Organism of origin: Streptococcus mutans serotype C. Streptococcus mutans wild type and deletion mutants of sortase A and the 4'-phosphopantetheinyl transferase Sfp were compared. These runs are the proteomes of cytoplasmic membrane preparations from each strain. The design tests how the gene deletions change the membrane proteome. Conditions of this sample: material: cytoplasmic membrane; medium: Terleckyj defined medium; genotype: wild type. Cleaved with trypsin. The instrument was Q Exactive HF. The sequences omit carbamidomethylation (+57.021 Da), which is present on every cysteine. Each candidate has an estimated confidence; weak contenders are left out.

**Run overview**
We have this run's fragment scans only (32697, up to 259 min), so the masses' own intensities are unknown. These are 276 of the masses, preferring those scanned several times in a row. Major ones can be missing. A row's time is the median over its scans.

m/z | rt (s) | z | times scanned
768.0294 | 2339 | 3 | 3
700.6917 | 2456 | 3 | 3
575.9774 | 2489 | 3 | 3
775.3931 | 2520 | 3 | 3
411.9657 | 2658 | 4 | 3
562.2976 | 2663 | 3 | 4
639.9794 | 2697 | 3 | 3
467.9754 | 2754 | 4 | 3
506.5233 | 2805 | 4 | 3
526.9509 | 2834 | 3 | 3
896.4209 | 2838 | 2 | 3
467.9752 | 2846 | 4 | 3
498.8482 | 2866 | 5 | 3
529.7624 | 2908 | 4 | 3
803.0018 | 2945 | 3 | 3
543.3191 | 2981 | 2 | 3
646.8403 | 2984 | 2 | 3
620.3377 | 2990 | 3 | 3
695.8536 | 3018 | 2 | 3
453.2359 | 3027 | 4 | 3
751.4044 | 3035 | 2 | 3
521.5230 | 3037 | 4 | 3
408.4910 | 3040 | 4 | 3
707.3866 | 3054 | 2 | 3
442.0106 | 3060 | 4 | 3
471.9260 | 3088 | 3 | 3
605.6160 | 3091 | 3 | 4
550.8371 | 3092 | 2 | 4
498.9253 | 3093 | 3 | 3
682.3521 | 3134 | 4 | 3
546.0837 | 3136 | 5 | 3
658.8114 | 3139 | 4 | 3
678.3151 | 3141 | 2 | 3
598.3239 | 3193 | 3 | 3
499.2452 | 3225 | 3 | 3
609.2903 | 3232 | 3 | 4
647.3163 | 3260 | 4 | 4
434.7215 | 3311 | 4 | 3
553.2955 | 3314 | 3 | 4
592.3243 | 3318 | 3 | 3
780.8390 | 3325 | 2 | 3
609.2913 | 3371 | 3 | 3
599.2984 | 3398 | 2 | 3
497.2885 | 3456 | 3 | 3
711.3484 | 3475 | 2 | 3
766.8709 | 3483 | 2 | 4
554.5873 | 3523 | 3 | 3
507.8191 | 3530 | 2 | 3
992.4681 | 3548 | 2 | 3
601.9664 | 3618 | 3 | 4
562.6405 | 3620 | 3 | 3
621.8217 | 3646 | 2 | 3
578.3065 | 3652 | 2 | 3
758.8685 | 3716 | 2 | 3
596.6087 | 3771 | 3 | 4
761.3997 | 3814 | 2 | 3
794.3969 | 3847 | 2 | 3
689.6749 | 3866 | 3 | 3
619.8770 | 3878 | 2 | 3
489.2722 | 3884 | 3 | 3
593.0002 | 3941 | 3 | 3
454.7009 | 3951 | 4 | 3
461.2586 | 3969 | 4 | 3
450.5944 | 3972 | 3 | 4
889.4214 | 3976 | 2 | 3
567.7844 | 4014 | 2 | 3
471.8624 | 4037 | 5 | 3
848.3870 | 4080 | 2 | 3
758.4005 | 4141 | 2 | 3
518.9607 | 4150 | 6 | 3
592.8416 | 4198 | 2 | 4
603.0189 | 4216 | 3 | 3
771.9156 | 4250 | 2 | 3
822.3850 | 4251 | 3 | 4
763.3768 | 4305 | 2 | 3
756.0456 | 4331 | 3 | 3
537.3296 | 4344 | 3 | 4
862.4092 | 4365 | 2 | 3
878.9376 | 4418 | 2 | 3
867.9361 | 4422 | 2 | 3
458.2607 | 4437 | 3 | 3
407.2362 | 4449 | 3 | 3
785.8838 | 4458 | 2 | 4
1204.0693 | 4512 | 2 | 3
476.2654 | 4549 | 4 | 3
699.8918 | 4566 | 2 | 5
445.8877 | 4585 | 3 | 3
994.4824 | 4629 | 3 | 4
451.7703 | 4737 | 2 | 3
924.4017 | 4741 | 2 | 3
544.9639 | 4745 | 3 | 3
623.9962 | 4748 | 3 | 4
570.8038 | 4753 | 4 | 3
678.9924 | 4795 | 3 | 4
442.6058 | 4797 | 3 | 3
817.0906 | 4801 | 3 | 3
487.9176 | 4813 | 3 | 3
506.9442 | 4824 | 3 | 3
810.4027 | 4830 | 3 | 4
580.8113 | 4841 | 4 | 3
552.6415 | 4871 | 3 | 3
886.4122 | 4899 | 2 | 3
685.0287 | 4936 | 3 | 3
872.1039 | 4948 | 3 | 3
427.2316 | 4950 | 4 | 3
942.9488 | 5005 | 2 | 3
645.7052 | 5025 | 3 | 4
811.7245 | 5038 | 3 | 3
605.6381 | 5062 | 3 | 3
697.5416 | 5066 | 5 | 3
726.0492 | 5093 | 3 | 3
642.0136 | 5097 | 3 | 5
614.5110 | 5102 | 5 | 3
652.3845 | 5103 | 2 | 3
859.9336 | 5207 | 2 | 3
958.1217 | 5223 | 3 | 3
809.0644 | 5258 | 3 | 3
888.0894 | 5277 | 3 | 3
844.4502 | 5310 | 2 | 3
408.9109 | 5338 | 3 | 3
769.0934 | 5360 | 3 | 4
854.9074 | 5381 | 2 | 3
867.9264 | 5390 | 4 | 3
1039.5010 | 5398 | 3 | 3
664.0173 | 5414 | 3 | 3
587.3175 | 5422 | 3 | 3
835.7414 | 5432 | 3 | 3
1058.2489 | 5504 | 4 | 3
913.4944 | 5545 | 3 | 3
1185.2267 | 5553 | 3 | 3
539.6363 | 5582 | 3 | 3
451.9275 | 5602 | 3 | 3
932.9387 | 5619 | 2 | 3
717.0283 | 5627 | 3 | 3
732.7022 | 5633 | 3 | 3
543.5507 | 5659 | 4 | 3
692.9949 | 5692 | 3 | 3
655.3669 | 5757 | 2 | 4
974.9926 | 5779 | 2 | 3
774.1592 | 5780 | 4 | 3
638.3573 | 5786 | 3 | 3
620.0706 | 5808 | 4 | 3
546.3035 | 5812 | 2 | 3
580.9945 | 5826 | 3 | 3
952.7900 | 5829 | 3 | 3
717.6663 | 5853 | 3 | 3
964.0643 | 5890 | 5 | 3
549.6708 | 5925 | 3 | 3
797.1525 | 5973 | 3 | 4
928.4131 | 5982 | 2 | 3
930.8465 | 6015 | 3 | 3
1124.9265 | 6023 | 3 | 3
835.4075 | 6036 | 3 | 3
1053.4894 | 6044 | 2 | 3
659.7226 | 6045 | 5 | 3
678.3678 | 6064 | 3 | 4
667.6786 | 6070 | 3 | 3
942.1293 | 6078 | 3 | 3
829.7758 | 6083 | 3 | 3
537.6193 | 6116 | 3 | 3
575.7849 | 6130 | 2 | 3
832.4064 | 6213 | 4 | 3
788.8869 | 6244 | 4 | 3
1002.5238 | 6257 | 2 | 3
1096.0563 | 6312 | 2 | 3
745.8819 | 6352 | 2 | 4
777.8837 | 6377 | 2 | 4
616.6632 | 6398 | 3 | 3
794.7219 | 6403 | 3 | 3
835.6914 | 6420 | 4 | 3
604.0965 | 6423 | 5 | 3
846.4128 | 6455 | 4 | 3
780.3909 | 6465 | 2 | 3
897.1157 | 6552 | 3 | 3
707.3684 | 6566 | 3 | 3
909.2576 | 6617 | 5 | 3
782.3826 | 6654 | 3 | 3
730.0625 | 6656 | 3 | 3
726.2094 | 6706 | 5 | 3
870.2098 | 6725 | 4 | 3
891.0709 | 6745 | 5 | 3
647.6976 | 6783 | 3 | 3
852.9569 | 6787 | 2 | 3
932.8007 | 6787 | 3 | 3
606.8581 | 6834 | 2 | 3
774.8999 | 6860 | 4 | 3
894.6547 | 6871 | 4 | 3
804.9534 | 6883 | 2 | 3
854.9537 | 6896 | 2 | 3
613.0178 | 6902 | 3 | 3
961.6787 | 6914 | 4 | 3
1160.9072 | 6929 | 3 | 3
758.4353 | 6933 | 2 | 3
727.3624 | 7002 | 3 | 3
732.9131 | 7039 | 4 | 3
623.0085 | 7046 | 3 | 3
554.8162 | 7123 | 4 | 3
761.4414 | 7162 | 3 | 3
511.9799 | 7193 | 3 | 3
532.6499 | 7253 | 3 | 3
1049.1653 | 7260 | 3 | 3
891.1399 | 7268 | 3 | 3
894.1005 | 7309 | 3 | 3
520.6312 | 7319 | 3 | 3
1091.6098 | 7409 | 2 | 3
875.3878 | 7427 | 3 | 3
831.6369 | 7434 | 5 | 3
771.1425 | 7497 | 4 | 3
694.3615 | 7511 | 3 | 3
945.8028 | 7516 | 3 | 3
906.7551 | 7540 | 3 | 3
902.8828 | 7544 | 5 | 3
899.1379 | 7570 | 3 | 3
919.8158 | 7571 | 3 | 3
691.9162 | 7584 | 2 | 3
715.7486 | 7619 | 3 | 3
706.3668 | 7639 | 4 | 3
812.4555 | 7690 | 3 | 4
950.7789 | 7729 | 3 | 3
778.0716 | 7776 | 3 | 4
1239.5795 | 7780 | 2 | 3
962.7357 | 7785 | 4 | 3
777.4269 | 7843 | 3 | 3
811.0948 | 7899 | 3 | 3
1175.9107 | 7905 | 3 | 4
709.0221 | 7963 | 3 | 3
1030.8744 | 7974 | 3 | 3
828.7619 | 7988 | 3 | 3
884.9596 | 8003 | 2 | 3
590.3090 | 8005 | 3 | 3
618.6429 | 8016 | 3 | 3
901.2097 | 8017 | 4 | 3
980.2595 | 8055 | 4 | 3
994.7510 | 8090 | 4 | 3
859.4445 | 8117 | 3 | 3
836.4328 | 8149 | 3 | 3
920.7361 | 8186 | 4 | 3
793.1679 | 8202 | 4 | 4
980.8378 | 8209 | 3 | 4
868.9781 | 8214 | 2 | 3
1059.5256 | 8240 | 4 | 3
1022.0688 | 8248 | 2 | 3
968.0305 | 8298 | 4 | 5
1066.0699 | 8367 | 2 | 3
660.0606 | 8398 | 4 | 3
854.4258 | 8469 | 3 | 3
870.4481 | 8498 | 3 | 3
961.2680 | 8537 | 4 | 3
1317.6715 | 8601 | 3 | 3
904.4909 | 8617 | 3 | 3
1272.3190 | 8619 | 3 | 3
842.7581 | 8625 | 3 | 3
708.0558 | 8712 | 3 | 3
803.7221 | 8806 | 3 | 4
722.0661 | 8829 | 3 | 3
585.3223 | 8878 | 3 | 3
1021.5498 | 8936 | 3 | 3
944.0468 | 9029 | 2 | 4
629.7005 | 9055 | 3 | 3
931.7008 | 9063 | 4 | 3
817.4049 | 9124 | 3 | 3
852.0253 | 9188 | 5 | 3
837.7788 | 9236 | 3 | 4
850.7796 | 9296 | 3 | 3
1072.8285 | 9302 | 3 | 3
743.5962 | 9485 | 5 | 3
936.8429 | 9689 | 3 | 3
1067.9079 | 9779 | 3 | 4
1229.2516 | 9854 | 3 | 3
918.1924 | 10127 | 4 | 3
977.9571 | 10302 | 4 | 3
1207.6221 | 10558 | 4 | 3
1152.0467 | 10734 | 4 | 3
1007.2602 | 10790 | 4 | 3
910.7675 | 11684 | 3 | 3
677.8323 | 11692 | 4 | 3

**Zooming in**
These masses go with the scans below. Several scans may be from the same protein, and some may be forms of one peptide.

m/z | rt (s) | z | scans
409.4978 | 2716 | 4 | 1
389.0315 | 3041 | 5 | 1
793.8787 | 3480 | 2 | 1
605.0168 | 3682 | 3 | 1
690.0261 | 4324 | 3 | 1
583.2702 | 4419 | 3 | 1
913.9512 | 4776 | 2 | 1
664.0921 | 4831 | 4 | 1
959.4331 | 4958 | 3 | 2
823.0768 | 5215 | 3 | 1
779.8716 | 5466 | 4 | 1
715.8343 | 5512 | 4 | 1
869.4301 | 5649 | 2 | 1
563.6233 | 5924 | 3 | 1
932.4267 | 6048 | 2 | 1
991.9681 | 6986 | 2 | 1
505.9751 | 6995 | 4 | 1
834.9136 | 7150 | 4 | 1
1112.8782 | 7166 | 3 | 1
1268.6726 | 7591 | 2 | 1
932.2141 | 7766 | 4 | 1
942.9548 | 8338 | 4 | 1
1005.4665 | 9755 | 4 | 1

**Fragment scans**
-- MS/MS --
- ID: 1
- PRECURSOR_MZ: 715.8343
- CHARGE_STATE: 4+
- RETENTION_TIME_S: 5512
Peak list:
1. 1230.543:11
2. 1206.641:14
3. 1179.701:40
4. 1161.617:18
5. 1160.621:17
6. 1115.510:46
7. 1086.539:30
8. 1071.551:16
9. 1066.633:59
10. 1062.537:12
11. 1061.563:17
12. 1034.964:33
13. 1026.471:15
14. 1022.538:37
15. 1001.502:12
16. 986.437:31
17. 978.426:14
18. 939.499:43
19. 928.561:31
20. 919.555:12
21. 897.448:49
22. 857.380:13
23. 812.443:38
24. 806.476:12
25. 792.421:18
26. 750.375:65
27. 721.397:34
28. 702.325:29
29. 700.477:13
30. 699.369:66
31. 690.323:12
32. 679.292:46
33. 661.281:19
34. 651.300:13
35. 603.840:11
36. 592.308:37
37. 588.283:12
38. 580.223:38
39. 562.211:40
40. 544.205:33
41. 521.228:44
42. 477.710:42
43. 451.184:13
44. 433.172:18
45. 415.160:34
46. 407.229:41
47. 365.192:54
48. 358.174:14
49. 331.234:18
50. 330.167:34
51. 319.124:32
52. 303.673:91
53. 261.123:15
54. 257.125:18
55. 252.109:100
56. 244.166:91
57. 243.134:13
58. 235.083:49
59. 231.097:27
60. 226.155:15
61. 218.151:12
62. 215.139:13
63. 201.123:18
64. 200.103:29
Annotation: 244.166 is y2, 407.229 is y3, 592.308 is y5, 750.375 is y7, 897.448 is y8, 1115.510 is y10, 1230.543 is y11, 986.437 is y17^2+, 1034.964 is y18^2+, 690.323 is y18^3+, 451.184 is b4, 580.223 is b5, 679.292 is b6, 226.155 is y2-H2O, 433.172 is b4-H2O, 562.211 is b5-H2O, 661.281 is b6-H2O, 651.300 is a6, 330.167 is int(TEV), 358.174 is int(PPY), 588.283 is int(PPYMV), 702.325 is int(PPYMVN)
Call: EGYTEVIPPYMVNHDSMFGTGQYPK (confidence 0.90)
Protein: Serine--tRNA ligase (serS, Q8DSB7)

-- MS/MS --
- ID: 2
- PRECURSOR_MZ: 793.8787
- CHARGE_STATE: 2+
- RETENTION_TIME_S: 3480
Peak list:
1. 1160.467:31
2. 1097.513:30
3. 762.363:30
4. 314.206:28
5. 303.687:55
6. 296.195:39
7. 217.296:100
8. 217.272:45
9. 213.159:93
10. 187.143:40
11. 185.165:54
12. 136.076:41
Annotation: 1160.467 is y11, 213.159 is b2, 314.206 is b3, 296.195 is b3-H2O, 185.165 is a2
Call: VITLCTGDM(+15.99)GFSAAK (confidence 0.60)
Protein: Serine--tRNA ligase (serS, Q8DSB7), if the peptide is right

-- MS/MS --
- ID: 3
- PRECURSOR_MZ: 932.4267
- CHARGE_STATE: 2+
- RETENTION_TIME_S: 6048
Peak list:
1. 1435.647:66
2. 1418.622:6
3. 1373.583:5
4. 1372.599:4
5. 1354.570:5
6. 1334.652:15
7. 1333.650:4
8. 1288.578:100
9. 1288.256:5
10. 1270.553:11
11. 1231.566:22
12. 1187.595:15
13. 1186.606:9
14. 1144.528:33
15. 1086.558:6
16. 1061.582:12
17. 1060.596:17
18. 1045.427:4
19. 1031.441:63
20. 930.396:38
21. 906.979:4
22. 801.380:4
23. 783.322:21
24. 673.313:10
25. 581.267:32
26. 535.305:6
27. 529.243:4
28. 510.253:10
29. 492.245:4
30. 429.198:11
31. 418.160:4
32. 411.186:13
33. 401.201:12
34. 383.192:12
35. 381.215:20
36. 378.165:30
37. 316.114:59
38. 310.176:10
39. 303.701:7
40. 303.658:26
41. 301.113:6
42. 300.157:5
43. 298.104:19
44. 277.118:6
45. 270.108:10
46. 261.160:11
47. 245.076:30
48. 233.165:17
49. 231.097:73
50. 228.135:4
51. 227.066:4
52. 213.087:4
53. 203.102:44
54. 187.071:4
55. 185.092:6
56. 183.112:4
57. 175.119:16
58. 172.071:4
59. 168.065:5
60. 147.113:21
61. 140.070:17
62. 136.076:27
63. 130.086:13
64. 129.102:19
Annotation: 175.119 is y1, 581.267 is y4, 783.322 is y6, 930.396 is y7, 1031.441 is y8, 1144.528 is y9, 1231.566 is y10, 1288.578 is y11, 1435.647 is y12, 245.076 is b2, 316.114 is b3, 429.198 is b4, 1418.622 is y12-NH3, 801.380 is y14-H2O^2+, 227.066 is b2-H2O, 298.104 is b3-H2O, 411.186 is b4-H2O, 401.201 is a4, 187.071 is int(DA), 233.165 is int(LF-CO), 261.160 is int(LF), 300.157 is int(DAL), 136.076 is Y immonium
Call: EDALFGSLTFSDNYER (confidence 0.99)
Protein: Protein DltD (dlt4, Q7BU39)

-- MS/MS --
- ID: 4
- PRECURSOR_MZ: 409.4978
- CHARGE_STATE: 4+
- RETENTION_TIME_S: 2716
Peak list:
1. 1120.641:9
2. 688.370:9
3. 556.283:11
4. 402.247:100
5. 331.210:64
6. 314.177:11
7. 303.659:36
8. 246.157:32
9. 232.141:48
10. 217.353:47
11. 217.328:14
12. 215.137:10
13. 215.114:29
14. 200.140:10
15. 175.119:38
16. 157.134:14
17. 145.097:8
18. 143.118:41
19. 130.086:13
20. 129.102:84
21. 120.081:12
Annotation: 175.119 is y1, 232.141 is y2, 331.210 is y3, 402.247 is y4, 1120.641 is b11, 215.114 is y2-NH3, 215.137 is int(TL)
Call: VKLLHTLNGSGLAVGR (confidence 0.90)
Protein: Serine--tRNA ligase (serS, Q8DSB7)

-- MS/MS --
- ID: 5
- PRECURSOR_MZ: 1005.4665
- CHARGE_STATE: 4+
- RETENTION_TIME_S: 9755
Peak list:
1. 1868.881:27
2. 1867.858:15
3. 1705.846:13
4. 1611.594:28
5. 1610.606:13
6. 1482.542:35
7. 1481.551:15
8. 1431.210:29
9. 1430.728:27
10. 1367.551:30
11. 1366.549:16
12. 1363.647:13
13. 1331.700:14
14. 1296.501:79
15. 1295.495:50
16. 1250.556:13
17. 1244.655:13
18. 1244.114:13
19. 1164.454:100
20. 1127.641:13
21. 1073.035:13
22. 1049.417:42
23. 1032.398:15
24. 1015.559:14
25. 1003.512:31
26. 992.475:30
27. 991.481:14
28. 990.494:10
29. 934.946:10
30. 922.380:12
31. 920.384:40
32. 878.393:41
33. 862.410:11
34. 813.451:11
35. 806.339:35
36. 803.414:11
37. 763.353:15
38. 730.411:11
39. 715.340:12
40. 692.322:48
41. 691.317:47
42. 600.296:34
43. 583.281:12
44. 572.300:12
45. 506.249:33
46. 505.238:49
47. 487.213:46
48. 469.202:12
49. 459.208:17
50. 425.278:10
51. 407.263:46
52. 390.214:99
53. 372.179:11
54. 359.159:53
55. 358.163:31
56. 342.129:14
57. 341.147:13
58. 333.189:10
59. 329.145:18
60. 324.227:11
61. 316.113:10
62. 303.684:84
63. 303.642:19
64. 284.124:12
Annotation: no ion series assigned
Call: none found
Part of the spectrum fits: SAAEQIDYIEELVNKYPIITIEDAMDENDWDGWK [z=4] - 359.159 is b4, 390.214 is y3, 487.213 is b5, 505.238 is y4, 600.296 is b6, 691.317 is y5, 878.393 is b8, 920.384 is y7, 1164.454 is y9, 1295.495 is y10, 1610.606 is y13

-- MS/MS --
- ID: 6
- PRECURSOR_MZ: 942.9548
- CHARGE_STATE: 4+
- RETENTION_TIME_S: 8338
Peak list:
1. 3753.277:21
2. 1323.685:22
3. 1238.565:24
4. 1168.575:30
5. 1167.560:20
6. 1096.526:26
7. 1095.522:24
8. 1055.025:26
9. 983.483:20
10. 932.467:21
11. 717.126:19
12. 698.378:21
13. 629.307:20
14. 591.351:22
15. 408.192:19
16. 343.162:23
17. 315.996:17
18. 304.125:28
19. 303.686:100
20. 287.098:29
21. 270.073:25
Annotation: 591.351 is y5, 1323.685 is y11, 1055.025 is y18^2+, 287.098 is b3, 270.073 is b3-NH3, 343.162 is int(EVN), 408.192 is int(PYF)
Call: NGDQPYFMQDTIHLGWN(+0.98)GWLAFDKEVNPFLSK (confidence 0.40); NGDQPYFMQDTIHLGWNGWLAFDKEVNPFLSK picked at isotope +1 (confidence 0.15)
A deamidated peptide is hard to tell from a heavier isotope of the unmodified one.
Protein: Protein DltD (dlt4, Q7BU39), if the peptide is right

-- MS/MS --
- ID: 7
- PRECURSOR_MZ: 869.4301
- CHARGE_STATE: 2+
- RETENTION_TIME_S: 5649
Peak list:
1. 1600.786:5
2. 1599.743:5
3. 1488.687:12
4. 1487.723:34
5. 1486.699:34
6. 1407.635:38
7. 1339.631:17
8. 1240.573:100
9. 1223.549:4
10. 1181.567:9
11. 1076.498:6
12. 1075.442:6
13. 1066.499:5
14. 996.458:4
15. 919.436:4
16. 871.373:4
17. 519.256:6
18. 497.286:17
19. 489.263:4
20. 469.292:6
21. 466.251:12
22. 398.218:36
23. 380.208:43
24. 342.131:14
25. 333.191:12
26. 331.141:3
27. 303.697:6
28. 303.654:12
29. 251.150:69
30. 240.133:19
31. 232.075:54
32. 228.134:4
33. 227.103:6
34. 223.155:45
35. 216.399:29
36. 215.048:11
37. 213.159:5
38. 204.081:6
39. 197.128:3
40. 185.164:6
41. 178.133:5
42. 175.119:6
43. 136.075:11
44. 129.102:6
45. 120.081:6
Annotation: 175.119 is y1, 996.458 is y8, 1240.573 is y10, 1339.631 is y11, 1486.699 is y12, 251.150 is b2, 398.218 is b3, 497.286 is b4, 1223.549 is y10-NH3, 380.208 is b3-H2O, 223.155 is a2, 469.292 is a4, 197.128 is int(VP), 120.081 is F immonium
Call: HLFVPFFGSSEWQR picked at isotope +1 (confidence 0.90)
Protein: Protein DltD (dlt4, Q7BU39)

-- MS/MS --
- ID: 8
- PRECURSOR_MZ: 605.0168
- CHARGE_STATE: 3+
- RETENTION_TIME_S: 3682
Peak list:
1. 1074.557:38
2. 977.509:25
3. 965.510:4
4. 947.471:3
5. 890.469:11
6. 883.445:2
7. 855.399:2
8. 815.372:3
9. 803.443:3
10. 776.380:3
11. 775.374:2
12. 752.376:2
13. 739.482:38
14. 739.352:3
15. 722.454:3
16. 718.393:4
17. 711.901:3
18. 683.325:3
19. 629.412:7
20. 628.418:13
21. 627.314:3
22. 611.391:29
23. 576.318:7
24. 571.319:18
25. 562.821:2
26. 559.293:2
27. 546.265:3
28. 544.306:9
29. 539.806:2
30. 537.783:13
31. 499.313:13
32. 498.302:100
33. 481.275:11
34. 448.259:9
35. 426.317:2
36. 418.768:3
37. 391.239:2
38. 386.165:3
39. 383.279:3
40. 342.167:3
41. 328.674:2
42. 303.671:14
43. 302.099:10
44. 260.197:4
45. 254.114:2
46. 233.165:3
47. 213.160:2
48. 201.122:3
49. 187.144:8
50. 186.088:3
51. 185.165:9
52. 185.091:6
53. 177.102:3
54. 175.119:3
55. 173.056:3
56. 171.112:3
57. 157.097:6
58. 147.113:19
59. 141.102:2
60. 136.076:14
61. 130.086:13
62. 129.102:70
Annotation: 147.113 is y1, 260.197 is y2, 391.239 is y3, 448.259 is y4, 576.318 is y5, 803.443 is y7, 890.469 is y8, 977.509 is y9, 1074.557 is y10, 537.783 is y10^2+, 383.279 is b3, 498.302 is b4, 611.391 is b5, 739.482 is b6, 418.768 is b7^2+, 562.821 is b10^2+, 711.901 is b13^2+, 129.102 is y1-H2O, 130.086 is y1-NH3, 559.293 is y5-NH3, 481.275 is b4-NH3, 722.454 is b6-NH3, 157.097 is int(PS-CO), 185.091 is int(PS), 186.088 is int(QG), 386.165 is int(PSSN)
Call: RLLDIKPSSNLQGMIK (confidence 0.99)
Protein: Protein DltD (dlt4, Q7BU39)

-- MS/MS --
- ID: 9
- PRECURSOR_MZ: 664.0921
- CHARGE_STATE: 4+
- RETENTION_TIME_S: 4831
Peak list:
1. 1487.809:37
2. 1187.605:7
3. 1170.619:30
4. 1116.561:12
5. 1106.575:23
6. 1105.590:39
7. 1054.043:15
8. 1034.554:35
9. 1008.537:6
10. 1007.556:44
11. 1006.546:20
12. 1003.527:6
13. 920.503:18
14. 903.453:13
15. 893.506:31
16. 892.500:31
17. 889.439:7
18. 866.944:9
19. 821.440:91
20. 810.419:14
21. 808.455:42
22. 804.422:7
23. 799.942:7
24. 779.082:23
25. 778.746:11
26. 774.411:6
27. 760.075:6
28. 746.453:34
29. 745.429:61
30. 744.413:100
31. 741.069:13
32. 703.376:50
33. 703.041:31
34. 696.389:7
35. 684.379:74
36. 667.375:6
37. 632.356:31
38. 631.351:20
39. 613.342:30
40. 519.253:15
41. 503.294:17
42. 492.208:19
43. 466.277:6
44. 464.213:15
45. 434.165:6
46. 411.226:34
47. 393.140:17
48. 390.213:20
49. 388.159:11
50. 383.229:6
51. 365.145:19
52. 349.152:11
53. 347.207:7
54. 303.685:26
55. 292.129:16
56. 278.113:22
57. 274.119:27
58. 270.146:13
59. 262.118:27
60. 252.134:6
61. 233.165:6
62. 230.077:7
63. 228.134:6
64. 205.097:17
Annotation: no ion series assigned
Call: unknown

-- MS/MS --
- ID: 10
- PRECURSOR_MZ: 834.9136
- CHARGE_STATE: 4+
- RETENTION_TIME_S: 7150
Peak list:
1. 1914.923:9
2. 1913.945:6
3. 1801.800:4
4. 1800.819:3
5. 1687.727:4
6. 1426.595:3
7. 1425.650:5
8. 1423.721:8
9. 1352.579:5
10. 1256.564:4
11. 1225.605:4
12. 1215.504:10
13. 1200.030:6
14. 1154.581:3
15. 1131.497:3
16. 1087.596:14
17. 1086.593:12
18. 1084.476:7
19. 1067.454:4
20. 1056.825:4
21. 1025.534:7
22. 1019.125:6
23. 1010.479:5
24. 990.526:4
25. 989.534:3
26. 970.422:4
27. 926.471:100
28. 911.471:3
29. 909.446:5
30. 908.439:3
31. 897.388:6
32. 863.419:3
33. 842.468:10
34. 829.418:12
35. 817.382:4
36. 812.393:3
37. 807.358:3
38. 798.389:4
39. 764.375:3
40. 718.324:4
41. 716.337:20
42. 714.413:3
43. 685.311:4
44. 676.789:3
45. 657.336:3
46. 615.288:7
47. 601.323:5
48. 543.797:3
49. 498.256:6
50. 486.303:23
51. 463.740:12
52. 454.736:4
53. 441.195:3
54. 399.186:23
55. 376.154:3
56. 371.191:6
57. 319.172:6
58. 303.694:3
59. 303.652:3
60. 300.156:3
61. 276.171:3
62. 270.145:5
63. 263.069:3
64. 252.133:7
Annotation: 615.288 is y4, 716.337 is y5, 829.418 is y6, 926.471 is y7, 463.740 is y7^2+, 1025.534 is y8, 1154.581 is y9, 1225.605 is y10, 1423.721 is y12, 276.171 is b2, 897.388 is b7, 1010.479 is b8, 1687.727 is b14, 1800.819 is b15, 812.393 is y6-NH3, 909.446 is y7-NH3, 454.736 is y7-H2O^2+, 252.133 is int(PTA-H2O), 270.145 is int(PTA), 300.156 is int(LAD), 399.186 is int(PTAE), 498.256 is int(PTAEV)
Call: FKEDTFELADNDYVLIPTAEVPLTNYYR (confidence 0.90)
Protein: Serine--tRNA ligase (serS, Q8DSB7)
Likely co-fragmented peptide: ALAADQDIILM(+15.99)DEPFGALDPITR [z=3] - 486.303 is y4, 685.311 is b7, 714.413 is y6, 842.468 is y8, 989.534 is y9, 1086.593 is y10

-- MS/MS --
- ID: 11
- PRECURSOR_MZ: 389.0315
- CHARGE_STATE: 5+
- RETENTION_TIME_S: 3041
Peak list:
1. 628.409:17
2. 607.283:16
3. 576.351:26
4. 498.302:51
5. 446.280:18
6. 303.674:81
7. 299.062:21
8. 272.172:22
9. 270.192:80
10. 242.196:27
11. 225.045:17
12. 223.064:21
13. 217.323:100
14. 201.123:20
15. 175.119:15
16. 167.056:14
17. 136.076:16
Annotation: 576.351 is y5, 270.192 is b2, 498.302 is b4, 242.196 is a2
Call: RLLDIKPSSNLQGMIKK (confidence 0.60)
Protein: Protein DltD (dlt4, Q7BU39), if the peptide is right

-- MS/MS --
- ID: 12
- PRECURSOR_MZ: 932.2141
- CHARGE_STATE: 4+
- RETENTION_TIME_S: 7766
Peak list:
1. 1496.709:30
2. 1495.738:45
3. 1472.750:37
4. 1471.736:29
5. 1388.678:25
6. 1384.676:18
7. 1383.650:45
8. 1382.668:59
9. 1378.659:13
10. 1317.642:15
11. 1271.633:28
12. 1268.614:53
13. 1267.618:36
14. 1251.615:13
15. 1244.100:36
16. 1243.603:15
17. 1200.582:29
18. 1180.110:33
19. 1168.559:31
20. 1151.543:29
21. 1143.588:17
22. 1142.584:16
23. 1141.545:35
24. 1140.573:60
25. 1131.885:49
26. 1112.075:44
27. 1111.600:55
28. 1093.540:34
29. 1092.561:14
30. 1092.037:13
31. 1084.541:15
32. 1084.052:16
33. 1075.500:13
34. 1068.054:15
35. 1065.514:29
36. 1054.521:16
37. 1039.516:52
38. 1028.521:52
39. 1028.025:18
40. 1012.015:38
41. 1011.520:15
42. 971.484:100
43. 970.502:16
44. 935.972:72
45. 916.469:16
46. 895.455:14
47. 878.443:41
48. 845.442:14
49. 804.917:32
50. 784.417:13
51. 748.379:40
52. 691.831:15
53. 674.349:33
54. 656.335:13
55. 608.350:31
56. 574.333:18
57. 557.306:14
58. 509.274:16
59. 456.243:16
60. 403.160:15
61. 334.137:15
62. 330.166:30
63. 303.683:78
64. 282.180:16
Annotation: 608.350 is y5, 895.455 is y8, 1039.516 is y10, 1140.573 is y11, 1268.614 is y12, 1382.668 is y13, 691.831 is y13^2+, 1495.738 is y14, 748.379 is y14^2+, 804.917 is y15^2+, 878.443 is y16^2+, 935.972 is y17^2+, 971.484 is y18^2+, 1028.025 is y19^2+, 1092.037 is y20^2+, 1243.603 is y23^2+, 456.243 is b5, 674.349 is b7, 1093.540 is b10, 1251.615 is y12-NH3, 509.274 is b6-H2O, 656.335 is b7-H2O, 1075.500 is b10-H2O, 282.180 is int(PIA), 334.137 is int(ADF), 557.306 is int(PIAFQ), 1244.100 is y23^2+ isotope
Call: GTSPIAFQQYFSSEQLADFLLNQTGSTADRYAAK (confidence 0.90)
Protein: Protein DltD (dlt4, Q7BU39)

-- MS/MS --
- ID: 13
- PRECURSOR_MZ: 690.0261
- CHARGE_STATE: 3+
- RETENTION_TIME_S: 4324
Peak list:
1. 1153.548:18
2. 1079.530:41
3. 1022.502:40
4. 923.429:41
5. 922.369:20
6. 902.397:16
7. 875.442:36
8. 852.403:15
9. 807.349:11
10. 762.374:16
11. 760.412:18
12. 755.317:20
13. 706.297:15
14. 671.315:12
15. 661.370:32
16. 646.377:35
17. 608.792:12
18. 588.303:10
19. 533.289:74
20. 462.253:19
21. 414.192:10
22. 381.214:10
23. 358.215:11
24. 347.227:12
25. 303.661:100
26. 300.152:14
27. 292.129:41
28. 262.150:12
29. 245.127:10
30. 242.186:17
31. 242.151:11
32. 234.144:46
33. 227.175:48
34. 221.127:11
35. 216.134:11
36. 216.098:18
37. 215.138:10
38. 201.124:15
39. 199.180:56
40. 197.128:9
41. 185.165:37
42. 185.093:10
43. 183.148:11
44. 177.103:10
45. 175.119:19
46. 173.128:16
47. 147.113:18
Annotation: 147.113 is y1, 234.144 is y2, 347.227 is y3, 462.253 is y4, 533.289 is y5, 646.377 is y6, 760.412 is y7, 875.442 is y8, 1022.502 is y9, 1079.530 is y10, 242.186 is b2, 216.134 is y2-H2O, 588.303 is b10-H2O^2+, 852.403 is b15-H2O^2+, 300.152 is int(IAD)
Call: IKYQLQSQGFDNIADLSK (confidence 0.99)
Protein: Protein DltD (dlt4, Q7BU39)

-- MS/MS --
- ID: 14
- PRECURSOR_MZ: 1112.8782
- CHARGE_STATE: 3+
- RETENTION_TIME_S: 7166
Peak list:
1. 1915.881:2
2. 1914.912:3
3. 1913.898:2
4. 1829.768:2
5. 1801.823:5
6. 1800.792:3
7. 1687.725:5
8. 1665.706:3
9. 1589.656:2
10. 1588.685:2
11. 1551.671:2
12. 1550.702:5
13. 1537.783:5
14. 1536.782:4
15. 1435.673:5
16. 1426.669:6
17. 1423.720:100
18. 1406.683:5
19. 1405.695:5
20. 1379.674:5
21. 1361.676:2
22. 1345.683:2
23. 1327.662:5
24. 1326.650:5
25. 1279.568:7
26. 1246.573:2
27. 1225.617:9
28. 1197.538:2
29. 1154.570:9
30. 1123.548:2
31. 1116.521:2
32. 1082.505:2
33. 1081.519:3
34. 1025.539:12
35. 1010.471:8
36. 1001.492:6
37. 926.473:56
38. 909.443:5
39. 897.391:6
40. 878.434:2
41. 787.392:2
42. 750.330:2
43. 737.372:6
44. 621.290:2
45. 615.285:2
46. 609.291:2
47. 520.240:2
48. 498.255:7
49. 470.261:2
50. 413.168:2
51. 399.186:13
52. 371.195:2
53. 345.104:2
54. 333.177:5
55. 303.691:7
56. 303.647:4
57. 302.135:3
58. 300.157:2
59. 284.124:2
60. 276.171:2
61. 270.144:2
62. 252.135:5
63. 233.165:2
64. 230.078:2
The same neutral mass as scan 10, at another charge and at about the same time. Recurring here: scan 10's b8, b14, y4, y7, y8, y9, y10 and y12.
Annotation: 615.285 is y4, 926.473 is y7, 1025.539 is y8, 1154.570 is y9, 1225.617 is y10, 1326.650 is y11, 1423.720 is y12, 1536.782 is y13, 276.171 is b2, 520.240 is b4, 621.290 is b5, 897.391 is b7, 1010.471 is b8, 1081.519 is b9, 1588.685 is b13, 1687.725 is b14, 1913.898 is b16, 1361.676 is b24^2+, 909.443 is y7-NH3, 1405.695 is y12-H2O, 1406.683 is y12-NH3, 230.078 is int(DN), 252.135 is int(PTA-H2O), 270.144 is int(PTA), 284.124 is int(TAE-H2O), 300.157 is int(LAD), 302.135 is int(TAE), 345.104 is int(DND), 399.186 is int(PTAE), 498.255 is int(PTAEV), 1327.662 is y11 isotope, 1537.783 is y13 isotope, 1914.912 is b16 isotope
Call: FKEDTFELADNDYVLIPTAEVPLTNYYR (confidence 0.99)
Protein: Serine--tRNA ligase (serS, Q8DSB7)

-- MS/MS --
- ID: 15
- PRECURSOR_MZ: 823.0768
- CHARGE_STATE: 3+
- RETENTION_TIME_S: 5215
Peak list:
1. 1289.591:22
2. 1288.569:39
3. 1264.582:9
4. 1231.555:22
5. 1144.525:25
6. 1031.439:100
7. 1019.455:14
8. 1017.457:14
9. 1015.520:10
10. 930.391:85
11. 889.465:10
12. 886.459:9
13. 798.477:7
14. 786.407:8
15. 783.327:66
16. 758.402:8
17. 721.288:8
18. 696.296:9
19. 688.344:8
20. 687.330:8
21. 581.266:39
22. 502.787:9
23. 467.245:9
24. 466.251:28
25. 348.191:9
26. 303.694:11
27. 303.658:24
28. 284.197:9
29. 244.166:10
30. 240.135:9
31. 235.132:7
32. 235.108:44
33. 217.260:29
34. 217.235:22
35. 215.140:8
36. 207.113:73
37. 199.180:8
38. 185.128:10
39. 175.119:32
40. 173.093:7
Relative to scan 3, the neutral mass is about 603.37 Da heavier. Shared peaks include scan 3's y1, y4, y6, y7, y8, y9, y10 and y11.
Annotation: 175.119 is y1, 581.266 is y4, 696.296 is y5, 783.327 is y6, 930.391 is y7, 1031.439 is y8, 1144.525 is y9, 1231.555 is y10, 1288.569 is y11, 235.108 is b2, 348.191 is b3, 886.459 is b16^2+, 207.113 is a2, 185.128 is int(AL), 215.140 is int(LT)
Call: SFLKKEDALFGSLTFSDNYER (confidence 0.99)
Protein: Protein DltD (dlt4, Q7BU39)

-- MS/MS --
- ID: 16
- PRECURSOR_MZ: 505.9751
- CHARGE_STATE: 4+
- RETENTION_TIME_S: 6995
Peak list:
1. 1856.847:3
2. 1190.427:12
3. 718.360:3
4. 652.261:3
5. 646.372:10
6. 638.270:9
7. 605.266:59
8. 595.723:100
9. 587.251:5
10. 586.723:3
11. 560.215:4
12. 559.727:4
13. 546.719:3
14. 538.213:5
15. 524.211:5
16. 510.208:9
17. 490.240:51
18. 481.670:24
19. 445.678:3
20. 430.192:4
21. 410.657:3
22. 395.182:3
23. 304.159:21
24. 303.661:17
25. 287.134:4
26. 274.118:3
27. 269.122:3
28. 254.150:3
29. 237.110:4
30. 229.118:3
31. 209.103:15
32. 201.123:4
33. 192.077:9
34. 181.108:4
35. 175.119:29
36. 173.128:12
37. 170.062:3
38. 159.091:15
Annotation: 175.119 is y1, 304.159 is y2, 490.240 is y3, 605.266 is y4, 718.360 is y5, 209.103 is b2, 395.182 is b3, 510.208 is b4, 481.670 is b8^2+, 538.213 is b9^2+, 595.723 is b10^2+, 652.261 is b11^2+, 287.134 is y2-NH3, 237.110 is y3-NH3^2+, 587.251 is y4-H2O, 586.723 is b10-H2O^2+, 181.108 is a2, 201.123 is int(DL-CO), 229.118 is int(DL), 159.091 is W immonium
Call: AHWDLGEDLDILDWER with a potassium ion in place of a proton (+37.956 Da); the site is not settled (confidence 0.90)
Protein: Serine--tRNA ligase (serS, Q8DSB7)

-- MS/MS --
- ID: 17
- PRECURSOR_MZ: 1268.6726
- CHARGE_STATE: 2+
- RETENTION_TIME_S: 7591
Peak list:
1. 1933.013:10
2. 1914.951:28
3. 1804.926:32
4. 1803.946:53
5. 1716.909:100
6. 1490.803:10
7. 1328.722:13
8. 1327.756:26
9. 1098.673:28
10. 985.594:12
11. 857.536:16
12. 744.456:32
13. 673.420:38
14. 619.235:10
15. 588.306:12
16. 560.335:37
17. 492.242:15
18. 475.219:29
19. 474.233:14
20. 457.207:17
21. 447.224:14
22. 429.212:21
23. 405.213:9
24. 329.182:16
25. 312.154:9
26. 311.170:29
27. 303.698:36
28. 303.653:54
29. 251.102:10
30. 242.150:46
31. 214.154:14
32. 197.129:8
Annotation: 560.335 is y5, 673.420 is y6, 744.456 is y7, 857.536 is y8, 985.594 is y9, 1098.673 is y10, 1327.756 is y12, 1490.803 is y13, 1716.909 is y15, 1803.946 is y16, 242.150 is b2, 329.182 is b3, 492.242 is b4, 1914.951 is y17-NH3, 311.170 is b3-H2O, 312.154 is b3-NH3, 474.233 is b4-H2O, 475.219 is b4-NH3, 588.306 is b5-NH3, 214.154 is a2, 251.102 is int(SY), 405.213 is int(YLQ), 619.235 is int(PEYND)
Call: QLSYLQSPEYNDLQLALTQLAK (confidence 0.99)
Protein: Protein DltD (dlt4, Q7BU39)

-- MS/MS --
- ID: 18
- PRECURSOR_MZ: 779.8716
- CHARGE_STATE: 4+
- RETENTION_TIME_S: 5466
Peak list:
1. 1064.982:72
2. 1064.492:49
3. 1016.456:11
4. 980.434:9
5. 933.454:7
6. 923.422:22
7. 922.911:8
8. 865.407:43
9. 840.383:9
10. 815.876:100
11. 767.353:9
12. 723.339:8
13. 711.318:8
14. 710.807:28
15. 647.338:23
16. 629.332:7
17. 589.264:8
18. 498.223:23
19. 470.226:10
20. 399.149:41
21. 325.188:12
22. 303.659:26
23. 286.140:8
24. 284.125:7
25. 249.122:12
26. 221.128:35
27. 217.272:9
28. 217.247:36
Annotation: 933.454 is y7, 589.264 is y9^2+, 710.807 is y12^2+, 767.353 is y13^2+, 815.876 is y14^2+, 865.407 is y15^2+, 980.434 is y17^2+, 249.122 is b2, 647.338 is b6-H2O, 221.128 is a2, 284.125 is int(PAD), 325.188 is int(LPN), 399.149 is int(PADD)
Call: TFTTTLPNIPADDVPLGADEDENVEMRR (confidence 0.90)
Protein: Serine--tRNA ligase (serS, Q8DSB7)

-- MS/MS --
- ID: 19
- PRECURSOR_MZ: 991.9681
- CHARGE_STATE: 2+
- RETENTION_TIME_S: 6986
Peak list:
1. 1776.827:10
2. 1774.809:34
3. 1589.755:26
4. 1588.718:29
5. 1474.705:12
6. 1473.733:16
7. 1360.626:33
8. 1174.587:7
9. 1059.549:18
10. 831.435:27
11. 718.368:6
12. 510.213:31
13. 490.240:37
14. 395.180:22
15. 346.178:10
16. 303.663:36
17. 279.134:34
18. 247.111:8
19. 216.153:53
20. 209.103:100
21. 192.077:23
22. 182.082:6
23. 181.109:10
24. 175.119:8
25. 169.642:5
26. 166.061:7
Against scan 16, the neutral mass is about 37.95 Da lighter. Recurring here: that scan's b2, b3, b4, y1 and y3.
Annotation: 175.119 is y1, 490.240 is y3, 831.435 is y6, 1059.549 is y8, 1174.587 is y9, 1360.626 is y11, 1473.733 is y12, 1588.718 is y13, 1774.809 is y14, 209.103 is b2, 395.180 is b3, 510.213 is b4, 181.109 is a2
Call: AHWDLGEDLDILDWER (confidence 0.99)
Protein: Serine--tRNA ligase (serS, Q8DSB7)

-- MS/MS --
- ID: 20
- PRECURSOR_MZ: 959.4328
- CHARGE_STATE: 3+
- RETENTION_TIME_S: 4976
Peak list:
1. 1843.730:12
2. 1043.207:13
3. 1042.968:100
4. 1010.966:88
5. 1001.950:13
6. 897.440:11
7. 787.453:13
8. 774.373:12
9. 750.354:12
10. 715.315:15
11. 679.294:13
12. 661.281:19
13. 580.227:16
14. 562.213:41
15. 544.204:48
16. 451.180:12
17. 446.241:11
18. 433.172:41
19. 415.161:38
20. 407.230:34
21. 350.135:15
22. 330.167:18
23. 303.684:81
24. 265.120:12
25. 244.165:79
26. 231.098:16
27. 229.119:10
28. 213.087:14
Against scan 1, this peptide measures about 15.97 Da heavier. Recurring here: scan 1's b4, b5, b6, y2, y3 and y8. Shifted by that mass, divided by the ion's charge: that scan's y18^2+ to 1042.968.
Annotation: 244.165 is y2, 407.230 is y3, 897.440 is y8, 1042.968 is y18^2+, 350.135 is b3, 451.180 is b4, 580.227 is b5, 679.294 is b6, 1010.966 is y18-CH4SO^2+, 433.172 is b4-H2O, 562.213 is b5-H2O, 661.281 is b6-H2O, 774.373 is b7-H2O, 213.087 is int(TE-H2O), 229.119 is int(EV), 231.098 is int(TE), 265.120 is int(YT), 330.167 is int(TEV)
Call: EGYTEVIPPYMVNHDSM(+15.99)FGTGQYPK (confidence 0.65); EGYTEVIPPYM(+15.99)VNHDSMFGTGQYPK (confidence 0.25)
The site of the modification is ambiguous.
Protein: Serine--tRNA ligase (serS, Q8DSB7)

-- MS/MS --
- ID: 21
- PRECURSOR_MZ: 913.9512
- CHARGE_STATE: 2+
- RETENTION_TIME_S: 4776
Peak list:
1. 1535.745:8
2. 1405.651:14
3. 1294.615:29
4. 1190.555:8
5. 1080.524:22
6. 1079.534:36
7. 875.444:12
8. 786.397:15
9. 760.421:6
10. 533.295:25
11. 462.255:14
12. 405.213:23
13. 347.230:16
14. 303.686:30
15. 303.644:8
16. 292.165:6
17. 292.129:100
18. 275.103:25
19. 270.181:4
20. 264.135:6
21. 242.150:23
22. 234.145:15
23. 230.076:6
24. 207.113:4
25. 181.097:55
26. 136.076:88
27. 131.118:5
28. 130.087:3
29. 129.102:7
Relative to scan 13, the neutral mass is about 241.17 Da lighter. The peaks in common include that scan's y2, y3, y4, y5, y7, y8 and y10.
Annotation: 234.145 is y2, 347.230 is y3, 462.255 is y4, 533.295 is y5, 760.421 is y7, 875.444 is y8, 1079.534 is y10, 292.129 is b2, 405.213 is b3, 1294.615 is b11, 129.102 is y1-H2O, 130.087 is y1-NH3, 1190.555 is y11-NH3, 1405.651 is y13-NH3, 275.103 is b2-NH3, 264.135 is a2, 230.076 is int(DN), 242.150 is int(QL), 136.076 is Y immonium
Call: YQLQSQGFDNIADLSK (confidence 0.99)
Protein: Protein DltD (dlt4, Q7BU39)

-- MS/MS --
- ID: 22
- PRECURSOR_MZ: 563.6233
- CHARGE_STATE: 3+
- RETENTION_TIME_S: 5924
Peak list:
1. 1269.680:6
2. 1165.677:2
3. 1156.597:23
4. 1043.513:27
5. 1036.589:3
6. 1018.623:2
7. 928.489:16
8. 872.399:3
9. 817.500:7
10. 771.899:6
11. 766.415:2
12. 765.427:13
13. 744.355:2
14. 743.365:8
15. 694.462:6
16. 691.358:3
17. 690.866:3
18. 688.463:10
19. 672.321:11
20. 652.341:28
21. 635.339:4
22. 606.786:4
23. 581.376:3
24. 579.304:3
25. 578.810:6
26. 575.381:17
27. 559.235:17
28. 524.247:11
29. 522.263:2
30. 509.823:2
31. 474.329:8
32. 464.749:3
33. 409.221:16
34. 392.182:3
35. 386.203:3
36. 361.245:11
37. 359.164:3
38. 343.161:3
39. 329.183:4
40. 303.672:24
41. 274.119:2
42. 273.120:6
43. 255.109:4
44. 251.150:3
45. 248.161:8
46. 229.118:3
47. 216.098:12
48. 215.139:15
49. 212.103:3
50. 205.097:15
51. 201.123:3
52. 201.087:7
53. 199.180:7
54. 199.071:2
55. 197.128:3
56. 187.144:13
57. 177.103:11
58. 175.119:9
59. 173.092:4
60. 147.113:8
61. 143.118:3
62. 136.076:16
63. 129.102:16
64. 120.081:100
Annotation: 175.119 is y1, 409.221 is y3, 524.247 is y4, 652.341 is y5, 765.427 is y6, 928.489 is y7, 464.749 is y7^2+, 1043.513 is y8, 522.263 is y8^2+, 1156.597 is y9, 578.810 is y9^2+, 1269.680 is y10, 635.339 is y10^2+, 205.097 is b2, 690.866 is y11-NH3^2+, 274.119 is b3-H2O, 743.365 is b7-H2O, 744.355 is b7-NH3, 177.103 is a2, 201.123 is int(LD-CO), 216.098 is int(SQ), 229.118 is int(LD), 255.109 is int(GSQ-H2O), 273.120 is int(GSQ), 329.183 is int(SQL), 386.203 is int(GSQL), 392.182 is int(LDY), 120.081 is F immonium, 136.076 is Y immonium
Call: FGSQLLDYIKDYAR (confidence 0.90)
Protein: GNAT family N-acetyltransferase (IGS65_002065, A0AAX1K4A8)

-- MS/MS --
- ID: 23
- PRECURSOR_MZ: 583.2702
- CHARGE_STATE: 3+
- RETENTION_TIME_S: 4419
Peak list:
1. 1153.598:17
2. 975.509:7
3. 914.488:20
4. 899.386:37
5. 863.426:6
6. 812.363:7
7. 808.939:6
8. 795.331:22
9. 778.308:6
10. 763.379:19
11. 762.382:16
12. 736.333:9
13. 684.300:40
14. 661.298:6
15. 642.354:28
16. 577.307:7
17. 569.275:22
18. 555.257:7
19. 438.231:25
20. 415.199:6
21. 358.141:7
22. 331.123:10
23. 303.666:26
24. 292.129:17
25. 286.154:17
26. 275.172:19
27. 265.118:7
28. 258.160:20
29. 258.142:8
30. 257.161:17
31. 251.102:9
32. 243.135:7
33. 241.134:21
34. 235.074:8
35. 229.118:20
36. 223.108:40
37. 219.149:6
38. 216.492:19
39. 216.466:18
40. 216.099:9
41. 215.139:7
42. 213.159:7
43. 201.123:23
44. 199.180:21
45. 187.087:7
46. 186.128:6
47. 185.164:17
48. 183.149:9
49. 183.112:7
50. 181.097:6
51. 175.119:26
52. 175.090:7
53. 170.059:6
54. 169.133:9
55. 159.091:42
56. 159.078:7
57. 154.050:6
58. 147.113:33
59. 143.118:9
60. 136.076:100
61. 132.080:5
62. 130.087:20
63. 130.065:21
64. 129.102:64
Annotation: 147.113 is y1, 275.172 is y2, 438.231 is y3, 569.275 is y4, 684.300 is y5, 812.363 is y6, 899.386 is y7, 286.154 is b2, 415.199 is b3, 736.333 is b6, 129.102 is y1-H2O, 130.087 is y1-NH3, 257.161 is y2-H2O, 258.142 is y2-NH3, 795.331 is y6-NH3, 661.298 is b5-H2O, 258.160 is a2, 331.123 is int(SQD), 136.076 is Y immonium, 159.091 is W immonium
Call: WVEYTGLSQDMYQK (confidence 0.99)
Protein: Protein DltD (dlt4, Q7BU39)

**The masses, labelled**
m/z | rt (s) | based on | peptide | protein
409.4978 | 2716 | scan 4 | VKLLHTLNGSGLAVGR | serS
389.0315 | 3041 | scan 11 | RLLDIKPSSNLQGMIKK (uncertain) | dlt4, if the peptide is right
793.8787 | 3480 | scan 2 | VITLCTGDM(+15.99)GFSAAK (uncertain) | serS, if the peptide is right
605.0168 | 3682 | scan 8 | RLLDIKPSSNLQGMIK | dlt4
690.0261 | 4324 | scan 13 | IKYQLQSQGFDNIADLSK | dlt4
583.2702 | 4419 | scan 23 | WVEYTGLSQDMYQK | dlt4
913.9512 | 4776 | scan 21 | YQLQSQGFDNIADLSK | dlt4
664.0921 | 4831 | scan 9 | unknown | -
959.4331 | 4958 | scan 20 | EGYTEVIPPYMVNHDSM(+15.99)FGTGQYPK (site uncertain) | serS
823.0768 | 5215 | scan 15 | SFLKKEDALFGSLTFSDNYER | dlt4
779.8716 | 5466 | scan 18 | TFTTTLPNIPADDVPLGADEDENVEMRR | serS
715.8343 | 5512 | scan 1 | EGYTEVIPPYMVNHDSMFGTGQYPK | serS
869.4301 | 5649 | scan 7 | HLFVPFFGSSEWQR picked at isotope +1 | dlt4
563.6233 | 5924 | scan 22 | FGSQLLDYIKDYAR | GNAT family N-acetyltransferase (A0AAX1K4A8)
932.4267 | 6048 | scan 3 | EDALFGSLTFSDNYER | dlt4
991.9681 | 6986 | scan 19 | AHWDLGEDLDILDWER | serS
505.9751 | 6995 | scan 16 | AHWDLGEDLDILDWER with a potassium ion in place of a proton (+37.956 Da); the site is not settled | serS
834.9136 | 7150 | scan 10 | FKEDTFELADNDYVLIPTAEVPLTNYYR | serS
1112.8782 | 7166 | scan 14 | FKEDTFELADNDYVLIPTAEVPLTNYYR | serS
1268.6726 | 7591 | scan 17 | QLSYLQSPEYNDLQLALTQLAK | dlt4
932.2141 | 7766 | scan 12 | GTSPIAFQQYFSSEQLADFLLNQTGSTADRYAAK | dlt4
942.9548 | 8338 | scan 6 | NGDQPYFMQDTIHLGWN(+0.98)GWLAFDKEVNPFLSK (only a guess) | dlt4, if the peptide is right
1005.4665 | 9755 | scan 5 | unknown | -

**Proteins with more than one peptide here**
- Scans 1, 4, 10, 14, 16, 18, 19 and 20: 5 peptides of Serine--tRNA ligase (serS, Q8DSB7). These scans cover residues 99-126, 139-154, 188-240 and 375-390 of its 426 residues. Scan 2 may belong here too.
- Scans 3, 7, 8, 12, 13, 15, 17, 21 and 23: 9 peptides of Protein DltD (dlt4, Q7BU39). These scans cover residues 65-78, 139-188, 209-229, 288-309, 325-338 and 343-360 of its 421 residues. Scans 6 and 11 may belong here too.